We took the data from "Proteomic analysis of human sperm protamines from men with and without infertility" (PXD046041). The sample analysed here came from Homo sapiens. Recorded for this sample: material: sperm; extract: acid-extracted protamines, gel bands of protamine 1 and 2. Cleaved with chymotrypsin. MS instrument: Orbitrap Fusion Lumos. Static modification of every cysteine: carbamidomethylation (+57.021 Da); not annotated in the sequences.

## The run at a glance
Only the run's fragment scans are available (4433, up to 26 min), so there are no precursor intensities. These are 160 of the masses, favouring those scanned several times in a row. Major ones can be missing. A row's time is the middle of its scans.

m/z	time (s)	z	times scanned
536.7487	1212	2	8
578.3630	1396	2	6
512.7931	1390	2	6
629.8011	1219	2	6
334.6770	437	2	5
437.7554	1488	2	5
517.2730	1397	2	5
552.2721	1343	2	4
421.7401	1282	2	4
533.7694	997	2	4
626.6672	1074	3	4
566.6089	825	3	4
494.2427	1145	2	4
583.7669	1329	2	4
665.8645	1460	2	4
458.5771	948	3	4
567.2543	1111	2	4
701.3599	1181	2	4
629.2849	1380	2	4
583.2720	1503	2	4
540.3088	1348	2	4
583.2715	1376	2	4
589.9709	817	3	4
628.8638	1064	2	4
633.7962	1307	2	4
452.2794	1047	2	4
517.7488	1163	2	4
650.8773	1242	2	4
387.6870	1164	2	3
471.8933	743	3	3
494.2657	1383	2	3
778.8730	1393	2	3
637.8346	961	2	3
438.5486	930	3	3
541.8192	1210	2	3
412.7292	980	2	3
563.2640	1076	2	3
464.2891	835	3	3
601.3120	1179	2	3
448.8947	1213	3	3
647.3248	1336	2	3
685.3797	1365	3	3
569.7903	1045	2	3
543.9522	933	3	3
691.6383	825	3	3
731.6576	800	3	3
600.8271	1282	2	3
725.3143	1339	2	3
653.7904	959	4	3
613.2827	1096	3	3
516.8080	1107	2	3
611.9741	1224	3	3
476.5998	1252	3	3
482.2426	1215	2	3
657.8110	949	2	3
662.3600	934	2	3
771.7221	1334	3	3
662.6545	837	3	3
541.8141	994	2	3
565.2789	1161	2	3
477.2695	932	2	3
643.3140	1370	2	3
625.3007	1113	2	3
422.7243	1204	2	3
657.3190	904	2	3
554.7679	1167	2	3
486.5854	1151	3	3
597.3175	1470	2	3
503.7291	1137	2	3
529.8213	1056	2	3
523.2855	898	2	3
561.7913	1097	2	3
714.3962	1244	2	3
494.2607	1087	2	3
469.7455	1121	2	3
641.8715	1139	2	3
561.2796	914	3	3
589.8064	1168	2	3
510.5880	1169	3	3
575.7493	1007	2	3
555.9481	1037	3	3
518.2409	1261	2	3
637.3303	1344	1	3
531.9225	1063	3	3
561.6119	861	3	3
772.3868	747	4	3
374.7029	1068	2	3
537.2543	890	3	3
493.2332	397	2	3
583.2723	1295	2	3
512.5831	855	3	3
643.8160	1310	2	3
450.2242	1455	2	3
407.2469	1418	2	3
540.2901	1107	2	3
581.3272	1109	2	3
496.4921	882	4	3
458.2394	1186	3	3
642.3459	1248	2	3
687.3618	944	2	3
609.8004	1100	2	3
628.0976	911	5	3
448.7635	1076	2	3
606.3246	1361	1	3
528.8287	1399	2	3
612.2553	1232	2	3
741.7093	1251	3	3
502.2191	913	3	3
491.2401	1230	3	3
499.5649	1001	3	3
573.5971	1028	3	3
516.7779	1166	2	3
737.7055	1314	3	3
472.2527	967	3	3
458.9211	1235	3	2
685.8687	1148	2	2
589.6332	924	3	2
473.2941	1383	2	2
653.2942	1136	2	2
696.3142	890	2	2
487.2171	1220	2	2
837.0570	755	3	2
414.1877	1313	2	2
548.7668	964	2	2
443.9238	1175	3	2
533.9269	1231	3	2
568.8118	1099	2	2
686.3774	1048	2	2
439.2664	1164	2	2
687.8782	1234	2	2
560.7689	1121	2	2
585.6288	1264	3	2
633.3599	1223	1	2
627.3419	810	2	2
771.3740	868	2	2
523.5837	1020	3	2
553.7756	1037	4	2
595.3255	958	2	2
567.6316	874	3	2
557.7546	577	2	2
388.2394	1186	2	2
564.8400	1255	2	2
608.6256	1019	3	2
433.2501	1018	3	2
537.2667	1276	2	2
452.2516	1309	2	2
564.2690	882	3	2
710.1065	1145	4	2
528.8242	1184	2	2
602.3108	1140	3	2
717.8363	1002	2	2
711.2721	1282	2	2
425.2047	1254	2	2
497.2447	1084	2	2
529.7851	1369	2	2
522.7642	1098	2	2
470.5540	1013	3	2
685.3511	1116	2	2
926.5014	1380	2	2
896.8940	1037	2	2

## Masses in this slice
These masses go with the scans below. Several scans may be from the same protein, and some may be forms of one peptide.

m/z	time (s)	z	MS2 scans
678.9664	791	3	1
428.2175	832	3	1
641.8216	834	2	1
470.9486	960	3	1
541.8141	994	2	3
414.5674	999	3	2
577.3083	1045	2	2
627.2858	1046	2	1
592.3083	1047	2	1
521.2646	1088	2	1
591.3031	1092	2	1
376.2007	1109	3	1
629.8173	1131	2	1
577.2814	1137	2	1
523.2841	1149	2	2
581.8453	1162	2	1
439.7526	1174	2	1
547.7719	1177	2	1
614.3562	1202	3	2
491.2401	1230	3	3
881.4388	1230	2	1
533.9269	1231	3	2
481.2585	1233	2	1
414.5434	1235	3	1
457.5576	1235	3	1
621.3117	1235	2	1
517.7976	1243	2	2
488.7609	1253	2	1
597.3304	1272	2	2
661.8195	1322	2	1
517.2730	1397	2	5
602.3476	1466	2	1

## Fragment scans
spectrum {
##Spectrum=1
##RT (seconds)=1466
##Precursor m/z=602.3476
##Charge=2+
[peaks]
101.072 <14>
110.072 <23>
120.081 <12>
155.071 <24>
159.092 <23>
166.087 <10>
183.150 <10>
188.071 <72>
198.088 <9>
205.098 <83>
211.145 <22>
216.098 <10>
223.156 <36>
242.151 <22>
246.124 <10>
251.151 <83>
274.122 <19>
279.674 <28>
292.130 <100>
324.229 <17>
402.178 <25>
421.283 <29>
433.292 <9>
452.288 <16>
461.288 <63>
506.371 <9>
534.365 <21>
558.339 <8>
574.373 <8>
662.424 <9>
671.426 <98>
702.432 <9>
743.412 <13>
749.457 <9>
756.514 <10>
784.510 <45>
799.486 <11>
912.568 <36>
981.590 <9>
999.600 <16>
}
Identified fragments:
205.098,y1
292.130,y2
743.412,y6
251.151,b2
461.288,b4
558.339,b5
279.674,b5^2
671.426,b6
784.510,b7
912.568,b8
999.600,b9
274.122,y2-H2O
402.178,y3-H2O
981.590,b9-H2O
223.156,a2
433.292,a4
756.514,a7
183.150,internal LP-CO
198.088,internal QS-H2O
211.145,internal LP
216.098,internal QS
242.151,internal LQ
324.229,internal LPL
421.283,internal LPLP
452.288,internal PLLQ
534.365,internal PLPLL
662.424,internal PLPLLQ
101.072,immonium Q
110.072,immonium H
159.092,immonium W
Proposed sequence: HLPLPLLQSW (high, 99%)

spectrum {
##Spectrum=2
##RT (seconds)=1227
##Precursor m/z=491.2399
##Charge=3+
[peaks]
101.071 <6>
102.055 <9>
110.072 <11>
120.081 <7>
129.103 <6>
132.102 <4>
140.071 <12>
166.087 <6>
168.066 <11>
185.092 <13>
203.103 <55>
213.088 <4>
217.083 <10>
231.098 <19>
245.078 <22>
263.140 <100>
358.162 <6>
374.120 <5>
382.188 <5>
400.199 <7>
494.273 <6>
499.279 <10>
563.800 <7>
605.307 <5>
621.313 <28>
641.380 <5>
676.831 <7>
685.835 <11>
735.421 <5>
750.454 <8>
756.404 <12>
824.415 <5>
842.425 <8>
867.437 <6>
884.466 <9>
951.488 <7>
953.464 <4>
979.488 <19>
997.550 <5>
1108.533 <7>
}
Identified fragments:
166.087,y1
263.140,y2
400.199,y3
641.380,y5
756.404,y6
884.466,y7
997.550,y8
499.279,y8^2
563.800,y9^2
621.313,y10^2
685.835,y11^2
231.098,b2
382.188,y3-H2O
867.437,y7-NH3
676.831,y11-H2O^2
213.088,b2-H2O
203.103,a2
217.083,internal ED-CO
245.078,internal ED
358.162,internal DEL
374.120,internal EDE
494.273,internal DKIH
101.071,immonium Q
102.055,immonium E
110.072,immonium H
120.081,immonium F
Proposed sequence: TEDELQDKIHPF (high, 99%)

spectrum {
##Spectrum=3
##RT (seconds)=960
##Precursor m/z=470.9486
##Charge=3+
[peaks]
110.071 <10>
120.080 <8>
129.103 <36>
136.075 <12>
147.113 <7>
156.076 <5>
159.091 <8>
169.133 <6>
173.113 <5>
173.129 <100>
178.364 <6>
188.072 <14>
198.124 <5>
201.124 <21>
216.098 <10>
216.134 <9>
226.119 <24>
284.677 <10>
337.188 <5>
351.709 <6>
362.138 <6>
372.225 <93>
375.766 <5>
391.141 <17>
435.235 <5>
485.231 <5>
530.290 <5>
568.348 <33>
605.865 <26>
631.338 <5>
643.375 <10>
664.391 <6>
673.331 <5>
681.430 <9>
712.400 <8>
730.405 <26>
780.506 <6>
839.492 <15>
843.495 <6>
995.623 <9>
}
Identified fragments:
147.113,y1
372.225,y3
568.348,y5
284.677,y5^2
681.430,y6
780.506,y7
995.623,y9
605.865,y11^2
201.124,b2
631.338,b6
730.405,b7
843.495,b8
129.103,y1-H2O
485.231,b5-H2O
712.400,b7-H2O
173.129,a2
198.124,internal PQ-CO
216.098,internal SQ
216.134,internal SK
226.119,internal PQ
Proposed sequence: SLSQSKVLPVPQK (high, 99%)

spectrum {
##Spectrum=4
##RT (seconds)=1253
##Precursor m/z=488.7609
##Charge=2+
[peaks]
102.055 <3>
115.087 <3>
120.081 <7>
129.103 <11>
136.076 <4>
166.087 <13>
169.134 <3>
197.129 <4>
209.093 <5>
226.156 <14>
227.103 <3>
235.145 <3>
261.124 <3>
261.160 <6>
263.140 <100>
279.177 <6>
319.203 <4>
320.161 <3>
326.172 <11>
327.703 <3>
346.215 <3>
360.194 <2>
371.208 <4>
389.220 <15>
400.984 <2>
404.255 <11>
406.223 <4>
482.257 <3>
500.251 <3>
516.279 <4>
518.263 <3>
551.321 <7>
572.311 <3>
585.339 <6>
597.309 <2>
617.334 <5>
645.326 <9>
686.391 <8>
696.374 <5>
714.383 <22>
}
Identified fragments:
166.087,y1
263.140,y2
226.156,b2
389.220,b3
585.339,b5
714.383,b6
406.223,b7^2
371.208,b3-H2O
696.374,b6-H2O
686.391,a6
169.134,internal PV-CO
197.129,internal PV
209.093,internal EP-H2O
227.103,internal EP
261.124,internal YP
326.172,internal PVE
360.194,internal YPV
102.055,immonium E
120.081,immonium F
136.076,immonium Y
Proposed sequence: PKYPVEPF (high, 99%)

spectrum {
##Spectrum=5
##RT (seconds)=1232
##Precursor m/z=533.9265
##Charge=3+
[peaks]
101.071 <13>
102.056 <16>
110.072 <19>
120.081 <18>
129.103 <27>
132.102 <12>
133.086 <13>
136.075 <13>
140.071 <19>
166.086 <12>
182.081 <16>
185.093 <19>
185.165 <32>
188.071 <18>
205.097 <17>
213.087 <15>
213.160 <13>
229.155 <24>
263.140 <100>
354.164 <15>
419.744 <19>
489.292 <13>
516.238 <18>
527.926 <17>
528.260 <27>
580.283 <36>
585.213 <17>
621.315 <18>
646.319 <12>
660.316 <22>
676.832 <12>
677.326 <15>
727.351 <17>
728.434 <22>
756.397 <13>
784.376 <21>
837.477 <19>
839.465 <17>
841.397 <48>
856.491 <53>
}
Compared with scan 2, this peptide measures about 128.06 Da heavier. The peaks in common include scan 2's y1, y2, y6 and y10^2.
Identified fragments:
166.086,y1
263.140,y2
756.397,y6
621.315,y10^2
676.832,y11-H2O^2
677.326,y11-NH3^2
727.351,y12-H2O^2
213.087,b2-NH3
585.213,b5-H2O
660.316,b11-H2O^2
101.071,a1
527.926,precursor-H2O^3
528.260,precursor-NH3^3
102.056,immonium E
110.072,immonium H
120.081,immonium F
Proposed sequence: QTEDELQDKIHPF (fairly high, 90%)

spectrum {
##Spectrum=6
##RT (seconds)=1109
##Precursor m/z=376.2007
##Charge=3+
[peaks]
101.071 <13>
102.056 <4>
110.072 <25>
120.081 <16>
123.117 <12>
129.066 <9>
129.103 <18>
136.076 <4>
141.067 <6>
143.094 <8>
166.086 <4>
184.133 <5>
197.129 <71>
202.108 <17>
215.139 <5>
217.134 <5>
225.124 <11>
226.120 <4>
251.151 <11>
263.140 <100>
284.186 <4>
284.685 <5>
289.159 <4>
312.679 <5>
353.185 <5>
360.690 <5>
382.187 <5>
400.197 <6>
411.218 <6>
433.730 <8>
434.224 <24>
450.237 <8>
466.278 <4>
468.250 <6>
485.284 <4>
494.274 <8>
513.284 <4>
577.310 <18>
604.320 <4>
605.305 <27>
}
Compared with scan 2, this peptide measures about 345.12 Da lighter. Recurring here: that scan's y1, y2 and y3.
Identified fragments:
166.086,y1
263.140,y2
400.197,y3
513.284,y4
382.187,y3-H2O
312.679,y5-NH3^2
433.730,y7-H2O^2
434.224,y7-NH3^2
225.124,b2-H2O
353.185,b3-H2O
102.056,a1
215.139,a2
251.151,internal IH
494.274,internal DKIH
101.071,immonium Q
110.072,immonium H
120.081,immonium F
Proposed sequence: ELQDKIHPF (high, 99%)

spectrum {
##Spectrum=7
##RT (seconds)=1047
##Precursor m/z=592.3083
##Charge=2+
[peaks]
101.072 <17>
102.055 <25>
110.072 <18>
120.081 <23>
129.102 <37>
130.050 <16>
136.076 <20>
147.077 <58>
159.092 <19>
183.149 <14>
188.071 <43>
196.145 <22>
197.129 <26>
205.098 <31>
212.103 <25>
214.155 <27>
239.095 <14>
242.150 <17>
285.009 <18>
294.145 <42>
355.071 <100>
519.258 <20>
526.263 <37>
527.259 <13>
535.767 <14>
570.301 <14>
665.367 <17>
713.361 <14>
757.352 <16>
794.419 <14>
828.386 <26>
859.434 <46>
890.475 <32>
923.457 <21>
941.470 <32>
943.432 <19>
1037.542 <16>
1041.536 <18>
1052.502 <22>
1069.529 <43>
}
Identified fragments:
147.077,y1
294.145,y2
519.258,y4
859.434,y7
535.767,y9^2
665.367,b6
890.475,b8
1037.542,b9
130.050,y1-NH3
527.259,y9-NH3^2
183.149,a2
713.361,internal PKDPQF
101.072,immonium Q
120.081,immonium F
Proposed sequence: LPNPKDPQFQ (high, 99%)

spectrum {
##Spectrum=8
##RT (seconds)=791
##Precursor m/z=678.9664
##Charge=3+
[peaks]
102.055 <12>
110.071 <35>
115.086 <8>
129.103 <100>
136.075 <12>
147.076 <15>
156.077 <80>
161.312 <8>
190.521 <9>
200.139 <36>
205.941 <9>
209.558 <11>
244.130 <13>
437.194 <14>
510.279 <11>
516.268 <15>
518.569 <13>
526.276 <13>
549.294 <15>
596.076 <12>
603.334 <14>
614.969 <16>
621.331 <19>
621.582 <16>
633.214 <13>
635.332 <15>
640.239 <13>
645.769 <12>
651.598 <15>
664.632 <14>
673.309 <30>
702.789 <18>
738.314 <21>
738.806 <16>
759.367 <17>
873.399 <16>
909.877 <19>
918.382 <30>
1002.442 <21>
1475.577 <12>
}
Identified fragments:
156.077,y1
873.399,y7
437.194,y7^2
1002.442,y8
702.789,y12^2
738.314,y13^2
918.382,y16^2
200.139,b2
909.877,y16-NH3^2
102.055,immonium E
110.071,immonium H
Proposed sequence: AKTCVADESAENCDKSLH (fairly high, 90%)

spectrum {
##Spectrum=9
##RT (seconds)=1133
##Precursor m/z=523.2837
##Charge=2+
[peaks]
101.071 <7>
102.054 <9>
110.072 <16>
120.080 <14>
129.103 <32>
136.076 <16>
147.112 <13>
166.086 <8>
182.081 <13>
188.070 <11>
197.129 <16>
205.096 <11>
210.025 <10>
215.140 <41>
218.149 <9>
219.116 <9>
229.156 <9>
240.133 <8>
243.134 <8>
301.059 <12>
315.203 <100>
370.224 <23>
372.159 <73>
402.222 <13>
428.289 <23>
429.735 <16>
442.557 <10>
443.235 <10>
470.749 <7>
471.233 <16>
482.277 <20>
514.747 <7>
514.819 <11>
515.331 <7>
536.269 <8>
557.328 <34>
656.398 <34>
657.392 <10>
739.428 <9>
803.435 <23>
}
Identified fragments:
147.112,y1
218.149,y2
315.203,y3
428.289,y4
557.328,y5
656.398,y6
803.435,y7
402.222,y7^2
243.134,b2
129.103,y1-H2O
370.224,y7-CH4SO^2
372.159,b3-H2O
471.233,b4-H2O
102.054,a1
215.140,a2
Proposed sequence: EIM[Oxidation]VEIPAK (high, 99%)

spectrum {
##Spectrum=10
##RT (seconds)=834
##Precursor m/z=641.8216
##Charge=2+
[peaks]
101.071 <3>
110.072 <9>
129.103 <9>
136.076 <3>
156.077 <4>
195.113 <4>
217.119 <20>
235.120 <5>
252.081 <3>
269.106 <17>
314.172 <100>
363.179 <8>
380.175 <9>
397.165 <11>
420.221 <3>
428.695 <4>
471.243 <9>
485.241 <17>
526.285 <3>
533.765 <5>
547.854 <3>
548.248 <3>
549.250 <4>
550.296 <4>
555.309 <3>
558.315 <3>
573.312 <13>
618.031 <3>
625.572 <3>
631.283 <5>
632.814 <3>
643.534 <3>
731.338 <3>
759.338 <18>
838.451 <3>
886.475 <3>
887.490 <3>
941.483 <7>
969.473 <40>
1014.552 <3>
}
Identified fragments:
217.119,y2
314.172,y3
886.475,y8
1014.552,y9
269.106,b2
397.165,b3
631.283,b5
759.338,b6
380.175,b6^2
428.695,b7^2
969.473,b8
485.241,b8^2
533.765,b9^2
731.338,a6
941.483,a8
632.814,precursor-H2O^2
195.113,internal PP
235.120,internal PH
363.179,internal HQP
573.312,internal PHQPL
101.071,immonium Q
110.072,immonium H
Proposed sequence: MHQPHQPLPPT (high, 99%)

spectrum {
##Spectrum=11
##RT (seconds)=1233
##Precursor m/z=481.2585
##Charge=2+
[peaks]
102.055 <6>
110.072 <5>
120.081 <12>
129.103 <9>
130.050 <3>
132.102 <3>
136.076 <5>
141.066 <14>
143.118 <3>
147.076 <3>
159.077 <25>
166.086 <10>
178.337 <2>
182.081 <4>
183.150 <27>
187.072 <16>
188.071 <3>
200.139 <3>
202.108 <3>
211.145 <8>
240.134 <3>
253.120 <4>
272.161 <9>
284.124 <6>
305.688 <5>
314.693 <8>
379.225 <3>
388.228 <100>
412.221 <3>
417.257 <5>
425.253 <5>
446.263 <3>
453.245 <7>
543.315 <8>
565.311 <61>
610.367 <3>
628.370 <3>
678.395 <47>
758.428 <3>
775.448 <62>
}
Identified fragments:
166.086,y1
253.120,y2
565.311,y5
678.395,y6
775.448,y7
388.228,y7^2
187.072,b2
284.124,b3
758.428,y7-NH3
379.225,y7-H2O^2
159.077,a2
183.150,internal PL-CO
211.145,internal PL
610.367,internal PLGRVS
102.055,immonium E
120.081,immonium F
Proposed sequence: GEPLGRVSF (high, 99%)

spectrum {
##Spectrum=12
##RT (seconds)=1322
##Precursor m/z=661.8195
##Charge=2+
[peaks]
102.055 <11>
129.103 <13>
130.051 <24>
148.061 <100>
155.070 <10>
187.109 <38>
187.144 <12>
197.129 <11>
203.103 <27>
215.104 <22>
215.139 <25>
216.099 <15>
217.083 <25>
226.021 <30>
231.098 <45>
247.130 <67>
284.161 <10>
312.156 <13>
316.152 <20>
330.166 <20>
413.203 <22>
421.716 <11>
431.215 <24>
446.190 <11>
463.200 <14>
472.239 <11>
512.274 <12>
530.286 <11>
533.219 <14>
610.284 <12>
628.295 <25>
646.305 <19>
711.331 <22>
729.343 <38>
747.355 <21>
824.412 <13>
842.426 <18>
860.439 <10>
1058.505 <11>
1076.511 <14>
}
Identified fragments:
148.061,y1
247.130,y2
463.200,y4
231.098,b2
446.190,b4
533.219,b5
646.305,b6
747.355,b7
860.439,b8
1076.511,b10
130.051,y1-H2O
628.295,b6-H2O
729.343,b7-H2O
842.426,b8-H2O
1058.505,b10-H2O
203.103,a2
187.109,internal DV-CO
187.144,internal LT-CO
197.129,internal LT-H2O
215.104,internal DV
215.139,internal LT
216.099,internal SQ
217.083,internal ES
312.156,internal LTD-H2O
316.152,internal TDV
330.166,internal LTD
431.215,internal TLTD
102.055,immonium E
Proposed sequence: TESQSLTLTDVE (high, 99%)

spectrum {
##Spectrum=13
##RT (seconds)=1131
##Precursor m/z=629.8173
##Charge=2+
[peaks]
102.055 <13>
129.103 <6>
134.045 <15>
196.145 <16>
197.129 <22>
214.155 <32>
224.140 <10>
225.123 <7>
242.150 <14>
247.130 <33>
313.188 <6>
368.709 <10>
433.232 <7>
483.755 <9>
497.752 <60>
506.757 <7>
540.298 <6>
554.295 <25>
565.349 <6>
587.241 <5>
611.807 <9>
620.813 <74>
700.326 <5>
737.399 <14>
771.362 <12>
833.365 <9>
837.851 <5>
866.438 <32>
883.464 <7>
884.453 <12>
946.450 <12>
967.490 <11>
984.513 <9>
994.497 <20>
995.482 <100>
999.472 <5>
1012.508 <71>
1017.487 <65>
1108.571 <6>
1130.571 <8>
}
Identified fragments:
134.045,y1
247.130,y2
833.365,y7
946.450,y8
1017.487,y9
1130.571,y10
242.150,b2
313.188,b3
883.464,b8
1012.508,b9
506.757,b9^2
999.472,y9-H2O
224.140,b2-H2O
225.123,b2-NH3
565.349,b5-NH3
737.399,b7-NH3
368.709,b7-H2O^2
866.438,b8-NH3
433.232,b8-H2O^2
994.497,b9-H2O
995.482,b9-NH3
497.752,b9-H2O^2
1108.571,b10-NH3
554.295,b10-H2O^2
214.155,a2
984.513,a9
620.813,precursor-H2O^2
102.055,immonium E
Proposed sequence: QLAIRGDEELD (high, 99%)

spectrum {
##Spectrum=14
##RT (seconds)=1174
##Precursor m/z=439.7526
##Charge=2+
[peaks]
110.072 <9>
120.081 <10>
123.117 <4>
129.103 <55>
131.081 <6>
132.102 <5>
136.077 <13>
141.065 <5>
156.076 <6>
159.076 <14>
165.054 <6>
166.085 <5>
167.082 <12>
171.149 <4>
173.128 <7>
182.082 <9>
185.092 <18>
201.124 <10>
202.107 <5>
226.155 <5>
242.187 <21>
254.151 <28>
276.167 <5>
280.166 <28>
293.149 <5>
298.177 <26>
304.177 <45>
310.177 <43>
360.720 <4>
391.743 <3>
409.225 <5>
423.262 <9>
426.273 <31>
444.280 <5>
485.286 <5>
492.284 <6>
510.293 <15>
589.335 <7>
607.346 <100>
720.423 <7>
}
Identified fragments:
182.082,y1
310.177,y2
423.262,y3
510.293,y4
607.346,y5
304.177,y5^2
720.423,y6
360.720,y6^2
159.076,b2
293.149,y2-NH3
492.284,y4-H2O
589.335,y5-H2O
141.065,b2-H2O
254.151,b3-H2O
131.081,a2
167.082,internal PS-H2O
173.128,internal SI-CO
185.092,internal PS
201.124,internal SI
242.187,internal IK
280.166,internal SIP-H2O
298.177,internal SIP
426.273,internal PSIK
136.077,immonium Y
Proposed sequence: ASIPSIKY (high, 99%)

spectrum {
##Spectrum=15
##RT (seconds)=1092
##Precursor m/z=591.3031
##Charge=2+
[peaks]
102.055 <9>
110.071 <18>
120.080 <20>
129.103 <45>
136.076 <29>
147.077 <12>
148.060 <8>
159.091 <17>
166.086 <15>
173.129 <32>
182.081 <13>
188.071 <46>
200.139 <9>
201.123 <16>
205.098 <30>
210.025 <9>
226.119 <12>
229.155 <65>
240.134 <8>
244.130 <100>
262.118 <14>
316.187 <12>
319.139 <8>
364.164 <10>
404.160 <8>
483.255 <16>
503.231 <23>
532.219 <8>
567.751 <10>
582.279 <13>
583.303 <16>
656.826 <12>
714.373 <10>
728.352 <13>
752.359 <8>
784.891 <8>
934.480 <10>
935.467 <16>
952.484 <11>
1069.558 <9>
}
Identified fragments:
147.077,y1
244.130,y2
404.160,b3
503.231,b4
728.352,b6
226.119,y2-H2O
582.279,b5-H2O
Proposed sequence: M[Oxidation]QQVPQPIPQ (high, 99%)

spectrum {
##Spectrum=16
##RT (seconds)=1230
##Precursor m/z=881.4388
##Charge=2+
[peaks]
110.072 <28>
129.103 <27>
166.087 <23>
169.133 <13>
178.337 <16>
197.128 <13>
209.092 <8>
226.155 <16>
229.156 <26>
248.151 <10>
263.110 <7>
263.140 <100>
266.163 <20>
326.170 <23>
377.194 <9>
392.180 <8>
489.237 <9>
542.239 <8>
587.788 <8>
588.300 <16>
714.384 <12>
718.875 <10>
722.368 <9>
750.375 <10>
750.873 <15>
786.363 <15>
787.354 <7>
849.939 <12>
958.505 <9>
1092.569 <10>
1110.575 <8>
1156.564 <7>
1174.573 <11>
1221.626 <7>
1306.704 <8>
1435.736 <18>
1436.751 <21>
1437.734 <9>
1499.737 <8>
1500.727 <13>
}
Against scan 4, this peptide measures about 785.36 Da heavier. Recurring here: that scan's y1 and y2. Moved by the same mass: that scan's b3 to 1174.573 (b9 here), b6 to 1499.737 (b12 here).
Identified fragments:
166.087,y1
263.140,y2
392.180,y3
588.300,y5
266.163,b2
542.239,b4
786.363,b6
1174.573,b9
587.788,b9^2
1499.737,b12
750.375,b12^2
958.505,y8-H2O
248.151,b2-H2O
377.194,b3-H2O
722.368,b6-CH4SO
1110.575,b9-CH4SO
1156.564,b9-H2O
1306.704,b11-CH4SO
1435.736,b12-CH4SO
169.133,internal PV-CO
197.128,internal PV
226.155,internal PK
326.170,internal PVE
489.237,internal YPVE
714.384,internal PKYPVE
110.072,immonium H
750.873,b12^2 13C
1436.751,b12-CH4SO 13C
Proposed sequence: HKEM[Oxidation]PFPKYPVEPF (high, 99%)

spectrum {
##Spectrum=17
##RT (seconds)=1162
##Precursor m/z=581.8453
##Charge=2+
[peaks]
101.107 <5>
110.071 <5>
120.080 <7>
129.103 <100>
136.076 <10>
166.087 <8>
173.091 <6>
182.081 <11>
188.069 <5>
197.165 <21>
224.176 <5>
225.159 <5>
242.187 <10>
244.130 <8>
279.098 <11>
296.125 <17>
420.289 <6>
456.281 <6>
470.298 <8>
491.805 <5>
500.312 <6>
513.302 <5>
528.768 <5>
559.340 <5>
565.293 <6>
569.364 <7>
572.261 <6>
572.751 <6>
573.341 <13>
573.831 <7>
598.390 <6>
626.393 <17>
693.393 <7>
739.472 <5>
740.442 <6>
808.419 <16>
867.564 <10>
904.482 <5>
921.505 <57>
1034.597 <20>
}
Identified fragments:
182.081,y1
296.125,y2
565.293,y5
693.393,y6
808.419,y7
921.505,y8
1034.597,y9
242.187,b2
470.298,b4
598.390,b5
867.564,b8
279.098,y2-NH3
904.482,y8-NH3
224.176,b2-H2O
225.159,b2-NH3
101.107,a1
244.130,internal DK
456.281,internal LDKV
136.076,immonium Y
Proposed sequence: KILDKVGINY (high, 99%)

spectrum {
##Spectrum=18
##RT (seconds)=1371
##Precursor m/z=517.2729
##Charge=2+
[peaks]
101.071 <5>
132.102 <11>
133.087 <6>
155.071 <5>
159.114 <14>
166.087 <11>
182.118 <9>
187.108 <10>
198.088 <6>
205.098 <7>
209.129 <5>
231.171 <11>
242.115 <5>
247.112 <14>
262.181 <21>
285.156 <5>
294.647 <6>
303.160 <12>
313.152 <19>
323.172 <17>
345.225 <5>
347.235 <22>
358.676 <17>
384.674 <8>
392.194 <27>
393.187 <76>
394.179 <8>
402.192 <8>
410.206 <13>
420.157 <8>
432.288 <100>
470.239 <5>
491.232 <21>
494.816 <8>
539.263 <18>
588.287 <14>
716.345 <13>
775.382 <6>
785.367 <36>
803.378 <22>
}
Identified fragments:
132.102,y1
231.171,y2
247.112,b2
394.179,b3
491.232,b4
588.287,b5
716.345,b6
803.378,b7
785.367,b7-H2O
775.382,a7
313.152,internal PQS
323.172,internal PPQ
410.206,internal PPQS
470.239,internal FPPQ
101.071,immonium Q
Proposed sequence: VM[Oxidation]FPPQSVL (high, 99%)

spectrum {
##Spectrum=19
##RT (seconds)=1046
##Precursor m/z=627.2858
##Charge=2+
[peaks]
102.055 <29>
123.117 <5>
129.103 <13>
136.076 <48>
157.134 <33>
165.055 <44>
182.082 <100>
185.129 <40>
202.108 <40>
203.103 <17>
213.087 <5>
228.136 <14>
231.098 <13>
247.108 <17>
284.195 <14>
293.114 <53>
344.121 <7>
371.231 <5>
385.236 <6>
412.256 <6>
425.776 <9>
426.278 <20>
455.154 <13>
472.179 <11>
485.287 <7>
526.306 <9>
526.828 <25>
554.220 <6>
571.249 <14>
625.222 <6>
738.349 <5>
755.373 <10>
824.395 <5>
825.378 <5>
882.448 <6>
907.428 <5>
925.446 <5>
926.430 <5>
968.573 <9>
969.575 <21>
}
Identified fragments:
182.082,y1
185.129,b2
284.195,b3
412.256,b4
526.306,b5
755.373,b7
293.114,y2-H2O
738.349,b7-NH3
824.395,b8-H2O
825.378,b8-NH3
925.446,b9-H2O
926.430,b9-NH3
157.134,a2
203.103,internal TE-CO
213.087,internal TE-H2O
228.136,internal VQ
231.098,internal TE
344.121,internal NND
472.179,internal QNND
102.055,immonium E
136.076,immonium Y
Proposed sequence: AIVQNNDSTEY (high, 99%)

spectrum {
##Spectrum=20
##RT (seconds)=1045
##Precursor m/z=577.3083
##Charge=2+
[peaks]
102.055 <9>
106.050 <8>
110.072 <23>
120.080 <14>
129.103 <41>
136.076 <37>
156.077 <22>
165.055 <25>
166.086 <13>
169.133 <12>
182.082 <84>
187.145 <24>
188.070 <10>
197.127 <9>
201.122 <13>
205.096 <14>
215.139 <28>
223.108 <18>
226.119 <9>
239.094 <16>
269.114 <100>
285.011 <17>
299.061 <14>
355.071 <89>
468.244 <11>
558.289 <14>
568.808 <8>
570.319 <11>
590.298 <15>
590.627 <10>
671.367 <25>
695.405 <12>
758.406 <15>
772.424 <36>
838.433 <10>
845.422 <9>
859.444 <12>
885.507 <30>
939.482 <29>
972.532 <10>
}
Identified fragments:
182.082,y1
269.114,y2
838.433,y8
939.482,y9
215.139,b2
772.424,b8
885.507,b9
972.532,b10
197.127,b2-H2O
187.145,a2
201.122,internal LS
102.055,immonium E
136.076,immonium Y
Proposed sequence: LTTGKEAALSY (high, 99%)

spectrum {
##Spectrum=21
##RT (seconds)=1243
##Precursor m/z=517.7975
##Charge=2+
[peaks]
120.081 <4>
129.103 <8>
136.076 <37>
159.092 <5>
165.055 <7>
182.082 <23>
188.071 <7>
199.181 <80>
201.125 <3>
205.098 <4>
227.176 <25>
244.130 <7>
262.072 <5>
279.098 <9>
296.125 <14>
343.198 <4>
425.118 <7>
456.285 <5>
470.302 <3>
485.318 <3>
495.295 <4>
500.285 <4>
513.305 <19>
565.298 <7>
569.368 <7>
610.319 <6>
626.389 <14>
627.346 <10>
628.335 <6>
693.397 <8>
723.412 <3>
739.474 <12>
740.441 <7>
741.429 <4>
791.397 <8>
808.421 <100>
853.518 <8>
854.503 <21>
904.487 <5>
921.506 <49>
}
Against scan 17, the neutral mass is about 128.10 Da lighter. Recurring here: scan 17's y1, y2, y5, y6, y7 and y8. Moved by the same mass: that scan's b5 to 470.302 (b4 here), b8 to 739.474 (b7 here).
Identified fragments:
182.082,y1
296.125,y2
565.298,y5
693.397,y6
808.421,y7
921.506,y8
227.176,b2
470.302,b4
569.368,b5
626.389,b6
739.474,b7
853.518,b8
279.098,y2-NH3
791.397,y7-NH3
904.487,y8-NH3
199.181,a2
244.130,internal DK
343.198,internal DKV
456.285,internal LDKV
136.076,immonium Y
Proposed sequence: ILDKVGINY (high, 99%)

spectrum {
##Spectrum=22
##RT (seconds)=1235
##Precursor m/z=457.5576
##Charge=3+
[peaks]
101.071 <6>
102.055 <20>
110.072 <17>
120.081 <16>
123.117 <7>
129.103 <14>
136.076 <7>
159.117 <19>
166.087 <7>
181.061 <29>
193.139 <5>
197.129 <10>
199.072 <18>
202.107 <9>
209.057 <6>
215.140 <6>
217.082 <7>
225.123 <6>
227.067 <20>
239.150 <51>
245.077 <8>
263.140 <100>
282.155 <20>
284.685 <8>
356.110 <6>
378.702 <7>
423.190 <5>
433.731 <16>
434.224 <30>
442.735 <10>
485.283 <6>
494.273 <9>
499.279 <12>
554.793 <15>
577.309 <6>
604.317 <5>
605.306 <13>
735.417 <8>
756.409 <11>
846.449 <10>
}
Relative to scan 2, the neutral mass is about 101.05 Da lighter. Shared peaks include that scan's y1, y2, y6 and y8^2.
Identified fragments:
166.087,y1
263.140,y2
756.409,y6
378.702,y6^2
442.735,y7^2
499.279,y8^2
245.077,b2
433.731,y7-H2O^2
434.224,y7-NH3^2
554.793,y9-H2O^2
227.067,b2-H2O
356.110,b3-H2O
102.055,a1
217.082,a2
494.273,internal DKIH
101.071,immonium Q
110.072,immonium H
120.081,immonium F
Proposed sequence: EDELQDKIHPF (high, 99%)

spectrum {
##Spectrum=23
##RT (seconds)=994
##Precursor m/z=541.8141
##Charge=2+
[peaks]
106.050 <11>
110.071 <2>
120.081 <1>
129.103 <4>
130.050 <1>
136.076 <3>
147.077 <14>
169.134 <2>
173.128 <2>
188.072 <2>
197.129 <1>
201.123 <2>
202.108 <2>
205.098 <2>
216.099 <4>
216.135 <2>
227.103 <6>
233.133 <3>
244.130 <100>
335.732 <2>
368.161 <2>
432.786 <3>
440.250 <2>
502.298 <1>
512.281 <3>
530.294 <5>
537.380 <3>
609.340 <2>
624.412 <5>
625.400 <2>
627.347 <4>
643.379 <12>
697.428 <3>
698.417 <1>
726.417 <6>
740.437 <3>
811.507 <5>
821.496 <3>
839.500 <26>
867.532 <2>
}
Identified fragments:
147.077,y1
244.130,y2
440.250,y4
867.532,y8
216.099,b2
530.294,b5
643.379,b6
740.437,b7
839.500,b8
130.050,y1-NH3
227.103,y2-NH3
512.281,b5-H2O
821.496,b8-H2O
502.298,a5
811.507,a8
169.134,internal PV-CO
197.129,internal PV
216.135,internal SK
Proposed sequence: SQSKVLPVPQ (high, 99%)

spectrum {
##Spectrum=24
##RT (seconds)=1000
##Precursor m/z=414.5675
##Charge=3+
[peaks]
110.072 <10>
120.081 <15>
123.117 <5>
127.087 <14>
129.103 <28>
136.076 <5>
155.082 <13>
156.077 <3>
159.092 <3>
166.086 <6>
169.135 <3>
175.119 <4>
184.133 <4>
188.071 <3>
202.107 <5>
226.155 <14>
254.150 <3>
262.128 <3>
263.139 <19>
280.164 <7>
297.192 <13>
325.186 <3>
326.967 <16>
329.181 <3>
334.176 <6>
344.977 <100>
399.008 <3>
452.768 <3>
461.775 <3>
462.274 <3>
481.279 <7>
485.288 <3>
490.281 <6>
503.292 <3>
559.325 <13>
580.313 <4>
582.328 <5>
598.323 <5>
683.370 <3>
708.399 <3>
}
Identified fragments:
166.086,y1
263.139,y2
334.176,y3
462.274,y4
559.325,y5
280.164,y5^2
155.082,b2
254.150,b3
582.328,b6
683.370,b7
490.281,b10^2
481.279,b10-H2O^2
127.087,a2
226.155,a3
297.192,internal PKA
329.181,internal KAE
120.081,immonium F
Proposed sequence: GPVKAETPKAPF (high, 99%)

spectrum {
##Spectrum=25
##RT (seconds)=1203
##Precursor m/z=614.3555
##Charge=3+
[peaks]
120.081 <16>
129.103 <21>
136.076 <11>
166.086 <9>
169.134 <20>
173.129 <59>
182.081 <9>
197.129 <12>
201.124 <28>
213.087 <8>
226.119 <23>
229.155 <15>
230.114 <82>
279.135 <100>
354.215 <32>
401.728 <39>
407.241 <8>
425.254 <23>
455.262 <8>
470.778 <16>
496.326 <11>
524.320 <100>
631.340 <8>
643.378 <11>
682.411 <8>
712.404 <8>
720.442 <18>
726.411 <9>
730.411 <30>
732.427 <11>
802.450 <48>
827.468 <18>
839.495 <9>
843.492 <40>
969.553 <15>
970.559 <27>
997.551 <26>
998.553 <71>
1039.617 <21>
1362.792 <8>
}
Against scan 3, this peptide measures about 430.22 Da heavier. Recurring here: scan 3's b2, b6, b7 and b8. Shifted by that mass: that scan's y3 to 802.450 (y7 here), y5 to 998.553 (y9 here).
Identified fragments:
182.081,y1
279.135,y2
802.450,y7
401.728,y7^2
998.553,y9
201.124,b2
631.340,b6
730.411,b7
843.492,b8
470.778,b9^2
1039.617,b10
732.427,b14^2
712.404,b7-H2O
173.129,a2
169.134,internal PV-CO
197.129,internal PV
226.119,internal PQ
354.215,internal PQK
425.254,internal PQKA
524.320,internal PQKAV
136.076,immonium Y
Proposed sequence: SLSQSKVLPVPQKAVPY (high, 99%)

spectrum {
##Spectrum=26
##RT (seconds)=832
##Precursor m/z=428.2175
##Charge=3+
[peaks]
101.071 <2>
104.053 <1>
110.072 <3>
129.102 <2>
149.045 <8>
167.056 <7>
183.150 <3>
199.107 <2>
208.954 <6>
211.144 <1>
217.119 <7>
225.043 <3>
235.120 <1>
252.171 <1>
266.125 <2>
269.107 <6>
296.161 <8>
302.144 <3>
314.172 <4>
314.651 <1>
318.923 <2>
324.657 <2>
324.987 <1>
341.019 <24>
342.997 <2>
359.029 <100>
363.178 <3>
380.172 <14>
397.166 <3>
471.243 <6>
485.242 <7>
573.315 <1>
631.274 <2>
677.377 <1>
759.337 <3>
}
The same neutral mass as scan 10, in a different charge state and at about the same time. Shared peaks include scan 10's b2, b3, b5, b6, b6^2, b8^2, y2 and y3.
Identified fragments:
217.119,y2
314.172,y3
269.107,b2
397.166,b3
631.274,b5
759.337,b6
380.172,b6^2
485.242,b8^2
199.107,y2-H2O
296.161,y3-H2O
363.178,internal HQP
573.315,internal PHQPL
101.071,immonium Q
104.053,immonium M
110.072,immonium H
Proposed sequence: MHQPHQPLPPT (high, 99%)

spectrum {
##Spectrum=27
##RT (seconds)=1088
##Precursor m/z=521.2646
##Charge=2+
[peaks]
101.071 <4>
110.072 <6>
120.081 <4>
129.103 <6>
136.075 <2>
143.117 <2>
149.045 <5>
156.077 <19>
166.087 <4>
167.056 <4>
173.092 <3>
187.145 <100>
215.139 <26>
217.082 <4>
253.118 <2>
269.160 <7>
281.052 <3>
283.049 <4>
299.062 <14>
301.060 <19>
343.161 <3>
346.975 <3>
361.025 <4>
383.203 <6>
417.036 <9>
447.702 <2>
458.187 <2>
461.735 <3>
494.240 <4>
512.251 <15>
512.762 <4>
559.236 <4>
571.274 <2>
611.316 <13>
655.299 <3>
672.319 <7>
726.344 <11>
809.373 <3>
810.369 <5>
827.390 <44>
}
Identified fragments:
156.077,y1
269.160,y2
383.203,y3
512.251,y4
611.316,y5
726.344,y6
827.390,y7
215.139,b2
494.240,y4-H2O
810.369,y7-NH3
461.735,y8-H2O^2
187.145,a2
217.082,internal TD
343.161,internal VEN
458.187,internal DVEN
110.072,immonium H
Proposed sequence: TLTDVENLH (high, 99%)

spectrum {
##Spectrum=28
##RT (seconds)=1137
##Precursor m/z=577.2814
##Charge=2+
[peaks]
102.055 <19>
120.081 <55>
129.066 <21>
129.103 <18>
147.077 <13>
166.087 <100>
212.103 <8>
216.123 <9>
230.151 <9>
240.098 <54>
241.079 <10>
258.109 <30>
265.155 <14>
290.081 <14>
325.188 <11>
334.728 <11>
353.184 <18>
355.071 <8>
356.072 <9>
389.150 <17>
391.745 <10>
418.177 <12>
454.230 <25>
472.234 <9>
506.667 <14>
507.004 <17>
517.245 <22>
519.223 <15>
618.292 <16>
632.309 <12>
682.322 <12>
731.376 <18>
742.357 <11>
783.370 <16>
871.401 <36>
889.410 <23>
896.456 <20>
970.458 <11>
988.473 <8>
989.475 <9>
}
Identified fragments:
166.087,y1
265.155,y2
682.322,y5
783.370,y6
896.456,y7
258.109,b2
472.234,b4
889.410,b7
988.473,b8
240.098,b2-H2O
241.079,b2-NH3
353.184,b3-H2O
454.230,b4-H2O
742.357,b6-H2O
871.401,b7-H2O
970.458,b8-H2O
102.055,a1
230.151,internal TK
290.081,internal CE
389.150,internal CEV
418.177,internal KCE
517.245,internal KCEV
519.223,internal TKCE
120.081,immonium F
989.475,b8 13C
Proposed sequence: EQLTKCEVF (high, 99%)

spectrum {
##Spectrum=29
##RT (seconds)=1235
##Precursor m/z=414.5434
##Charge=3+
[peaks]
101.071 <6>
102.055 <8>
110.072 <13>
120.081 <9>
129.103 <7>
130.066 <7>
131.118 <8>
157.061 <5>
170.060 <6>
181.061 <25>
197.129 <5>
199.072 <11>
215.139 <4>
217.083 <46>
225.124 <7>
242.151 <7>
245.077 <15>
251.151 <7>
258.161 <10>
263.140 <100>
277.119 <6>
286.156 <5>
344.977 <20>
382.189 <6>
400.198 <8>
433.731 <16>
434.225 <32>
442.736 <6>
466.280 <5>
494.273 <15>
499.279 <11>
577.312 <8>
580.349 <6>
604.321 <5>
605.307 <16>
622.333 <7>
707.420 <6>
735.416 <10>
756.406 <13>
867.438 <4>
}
Compared with scan 22, the neutral mass is about 129.04 Da lighter. The peaks in common include scan 22's y2, y6, y7^2 and y8^2.
Identified fragments:
263.140,y2
400.198,y3
756.406,y6
442.736,y7^2
499.279,y8^2
245.077,b2
382.189,y3-H2O
867.438,y7-NH3
433.731,y7-H2O^2
434.225,y7-NH3^2
217.083,a2
242.151,internal LQ
251.151,internal IH
494.273,internal DKIH
101.071,immonium Q
102.055,immonium E
110.072,immonium H
120.081,immonium F
Proposed sequence: DELQDKIHPF (high, 99%)

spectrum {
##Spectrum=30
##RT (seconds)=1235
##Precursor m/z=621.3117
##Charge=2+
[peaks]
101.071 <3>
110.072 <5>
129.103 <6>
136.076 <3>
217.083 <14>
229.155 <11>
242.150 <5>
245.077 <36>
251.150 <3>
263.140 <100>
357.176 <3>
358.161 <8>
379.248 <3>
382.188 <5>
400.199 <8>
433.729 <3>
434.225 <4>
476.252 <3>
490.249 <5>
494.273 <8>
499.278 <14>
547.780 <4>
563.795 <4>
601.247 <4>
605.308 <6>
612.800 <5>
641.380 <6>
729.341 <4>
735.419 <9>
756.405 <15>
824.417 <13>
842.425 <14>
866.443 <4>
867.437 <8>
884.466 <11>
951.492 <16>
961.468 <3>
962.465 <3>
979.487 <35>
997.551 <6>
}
Same neutral mass as scan 29, in a different charge state and at about the same time. Recurring here: that scan's b2, y2, y3, y6 and y8^2.
Identified fragments:
263.140,y2
400.199,y3
641.380,y5
756.405,y6
884.466,y7
997.551,y8
499.278,y8^2
563.795,y9^2
245.077,b2
358.161,b3
601.247,b5
729.341,b6
842.425,b7
979.487,b8
490.249,b8^2
382.188,y3-H2O
867.437,y7-NH3
433.729,y7-H2O^2
434.225,y7-NH3^2
824.417,b7-H2O
961.468,b8-H2O
962.465,b8-NH3
217.083,a2
951.492,a8
612.800,precursor-NH3^2
242.150,internal LQ
251.150,internal IH
357.176,internal LQD
379.248,internal KIH
494.273,internal DKIH
101.071,immonium Q
110.072,immonium H
Proposed sequence: DELQDKIHPF (high, 99%)

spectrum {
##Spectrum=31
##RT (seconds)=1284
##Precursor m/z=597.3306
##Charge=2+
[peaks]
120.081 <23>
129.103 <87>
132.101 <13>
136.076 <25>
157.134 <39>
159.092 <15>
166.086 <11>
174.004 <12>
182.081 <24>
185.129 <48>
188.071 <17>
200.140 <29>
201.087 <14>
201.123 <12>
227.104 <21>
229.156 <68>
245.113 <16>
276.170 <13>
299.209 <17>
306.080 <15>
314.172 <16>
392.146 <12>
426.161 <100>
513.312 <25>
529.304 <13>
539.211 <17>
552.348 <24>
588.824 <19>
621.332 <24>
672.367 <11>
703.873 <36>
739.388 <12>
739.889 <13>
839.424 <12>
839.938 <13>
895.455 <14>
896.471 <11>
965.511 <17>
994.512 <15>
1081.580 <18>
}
Identified fragments:
132.101,y1
229.156,y2
895.455,y7
200.140,b2
299.209,b3
965.511,b8
588.824,precursor-NH3^2
392.146,internal FDE
539.211,internal FDEF
120.081,immonium F
Proposed sequence: AKVFDEFKPL (medium, 65%)

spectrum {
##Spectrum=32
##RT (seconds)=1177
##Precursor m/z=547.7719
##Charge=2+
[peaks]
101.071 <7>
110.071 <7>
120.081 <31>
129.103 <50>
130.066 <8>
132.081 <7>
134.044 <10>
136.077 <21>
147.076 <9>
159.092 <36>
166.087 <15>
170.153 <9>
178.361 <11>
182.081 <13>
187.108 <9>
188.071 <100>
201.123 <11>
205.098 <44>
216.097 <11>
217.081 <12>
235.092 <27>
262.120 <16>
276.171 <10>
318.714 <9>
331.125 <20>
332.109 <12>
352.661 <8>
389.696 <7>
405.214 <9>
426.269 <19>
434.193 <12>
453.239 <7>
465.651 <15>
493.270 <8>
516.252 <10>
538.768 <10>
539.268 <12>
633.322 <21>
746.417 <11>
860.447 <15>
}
Identified fragments:
134.044,y1
235.092,y2
276.171,b2
405.214,b3
633.322,b5
746.417,b6
860.447,b7
217.081,y2-H2O
331.125,y3-H2O
332.109,y3-NH3
538.768,precursor-H2O^2
539.268,precursor-NH3^2
120.081,immonium F
Proposed sequence: FKELDINTD (high, 99%)

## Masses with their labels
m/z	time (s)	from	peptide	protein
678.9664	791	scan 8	AKTCVADESAENCDKSLH	ALB
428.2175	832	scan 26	MHQPHQPLPPT	CSN2 of Bos taurus, a contaminant
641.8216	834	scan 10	MHQPHQPLPPT	CSN2 of Bos taurus, a contaminant
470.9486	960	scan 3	SLSQSKVLPVPQK	CSN2 of Bos taurus, a contaminant
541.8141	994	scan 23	SQSKVLPVPQ	CSN2 of Bos taurus, a contaminant
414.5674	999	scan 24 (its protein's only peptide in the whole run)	GPVKAETPKAPF	IQCN (rests on one peptide)
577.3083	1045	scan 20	LTTGKEAALSY	PLA2G2A
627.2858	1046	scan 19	AIVQNNDSTEY	LALBA of Bos taurus, a contaminant
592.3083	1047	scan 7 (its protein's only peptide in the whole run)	LPNPKDPQFQ	CABYR (rests on one peptide)
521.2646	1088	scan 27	TLTDVENLH	CSN2 of Bos taurus, a contaminant
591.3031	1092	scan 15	M[Oxidation]QQVPQPIPQ	CSN2
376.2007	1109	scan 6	ELQDKIHPF	CSN2 of Bos taurus, a contaminant
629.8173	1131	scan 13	QLAIRGDEELD	H2AZ1 (or a close relative)
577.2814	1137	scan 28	EQLTKCEVF	LALBA of Bos taurus, a contaminant
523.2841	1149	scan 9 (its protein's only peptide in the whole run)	EIM[Oxidation]VEIPAK	SPANXA1 (or a close relative) (rests on one peptide)
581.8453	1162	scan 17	KILDKVGINY	LALBA of Bos taurus, a contaminant
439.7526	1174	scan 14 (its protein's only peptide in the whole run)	ASIPSIKY	PGK2 (rests on one peptide)
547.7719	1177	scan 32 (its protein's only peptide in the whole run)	FKELDINTD	S100A8 (rests on one peptide)
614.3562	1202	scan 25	SLSQSKVLPVPQKAVPY	CSN2 of Bos taurus, a contaminant
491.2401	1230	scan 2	TEDELQDKIHPF	CSN2 of Bos taurus, a contaminant
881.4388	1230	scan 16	HKEM[Oxidation]PFPKYPVEPF	CSN2 of Bos taurus, a contaminant
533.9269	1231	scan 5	QTEDELQDKIHPF	CSN2 of Bos taurus, a contaminant
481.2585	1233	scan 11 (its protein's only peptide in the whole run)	GEPLGRVSF	PPIA (rests on one peptide)
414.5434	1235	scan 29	DELQDKIHPF	CSN2 of Bos taurus, a contaminant
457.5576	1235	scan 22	EDELQDKIHPF	CSN2 of Bos taurus, a contaminant
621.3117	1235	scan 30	DELQDKIHPF	CSN2 of Bos taurus, a contaminant
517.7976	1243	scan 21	ILDKVGINY	LALBA of Bos taurus, a contaminant
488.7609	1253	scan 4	PKYPVEPF	CSN2 of Bos taurus, a contaminant
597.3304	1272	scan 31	AKVFDEFKPL (uncertain)	ALB, if the peptide is right
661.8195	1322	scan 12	TESQSLTLTDVE	CSN2 of Bos taurus, a contaminant
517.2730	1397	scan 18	VM[Oxidation]FPPQSVL	CSN2 of Bos taurus, a contaminant
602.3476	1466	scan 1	HLPLPLLQSW	CSN2 of Bos taurus, a contaminant

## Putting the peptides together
- Scans 1, 2, 3, 4, 5, 6, 10, 12, 16, 18, 22, 23, 25, 26, 27, 29 and 30: 15 peptides of Beta-casein (CSN2, P02666, Bos taurus), a common contaminant. These scans cover residues 55-67 and 121-195 of its 224 residues.
- Scans 17, 19, 21 and 28: 4 peptides of Alpha-lactalbumin (LALBA, P00711, Bos taurus), a common contaminant. These scans cover residues 20-28, 59-69 and 113-122 of its 142 residues.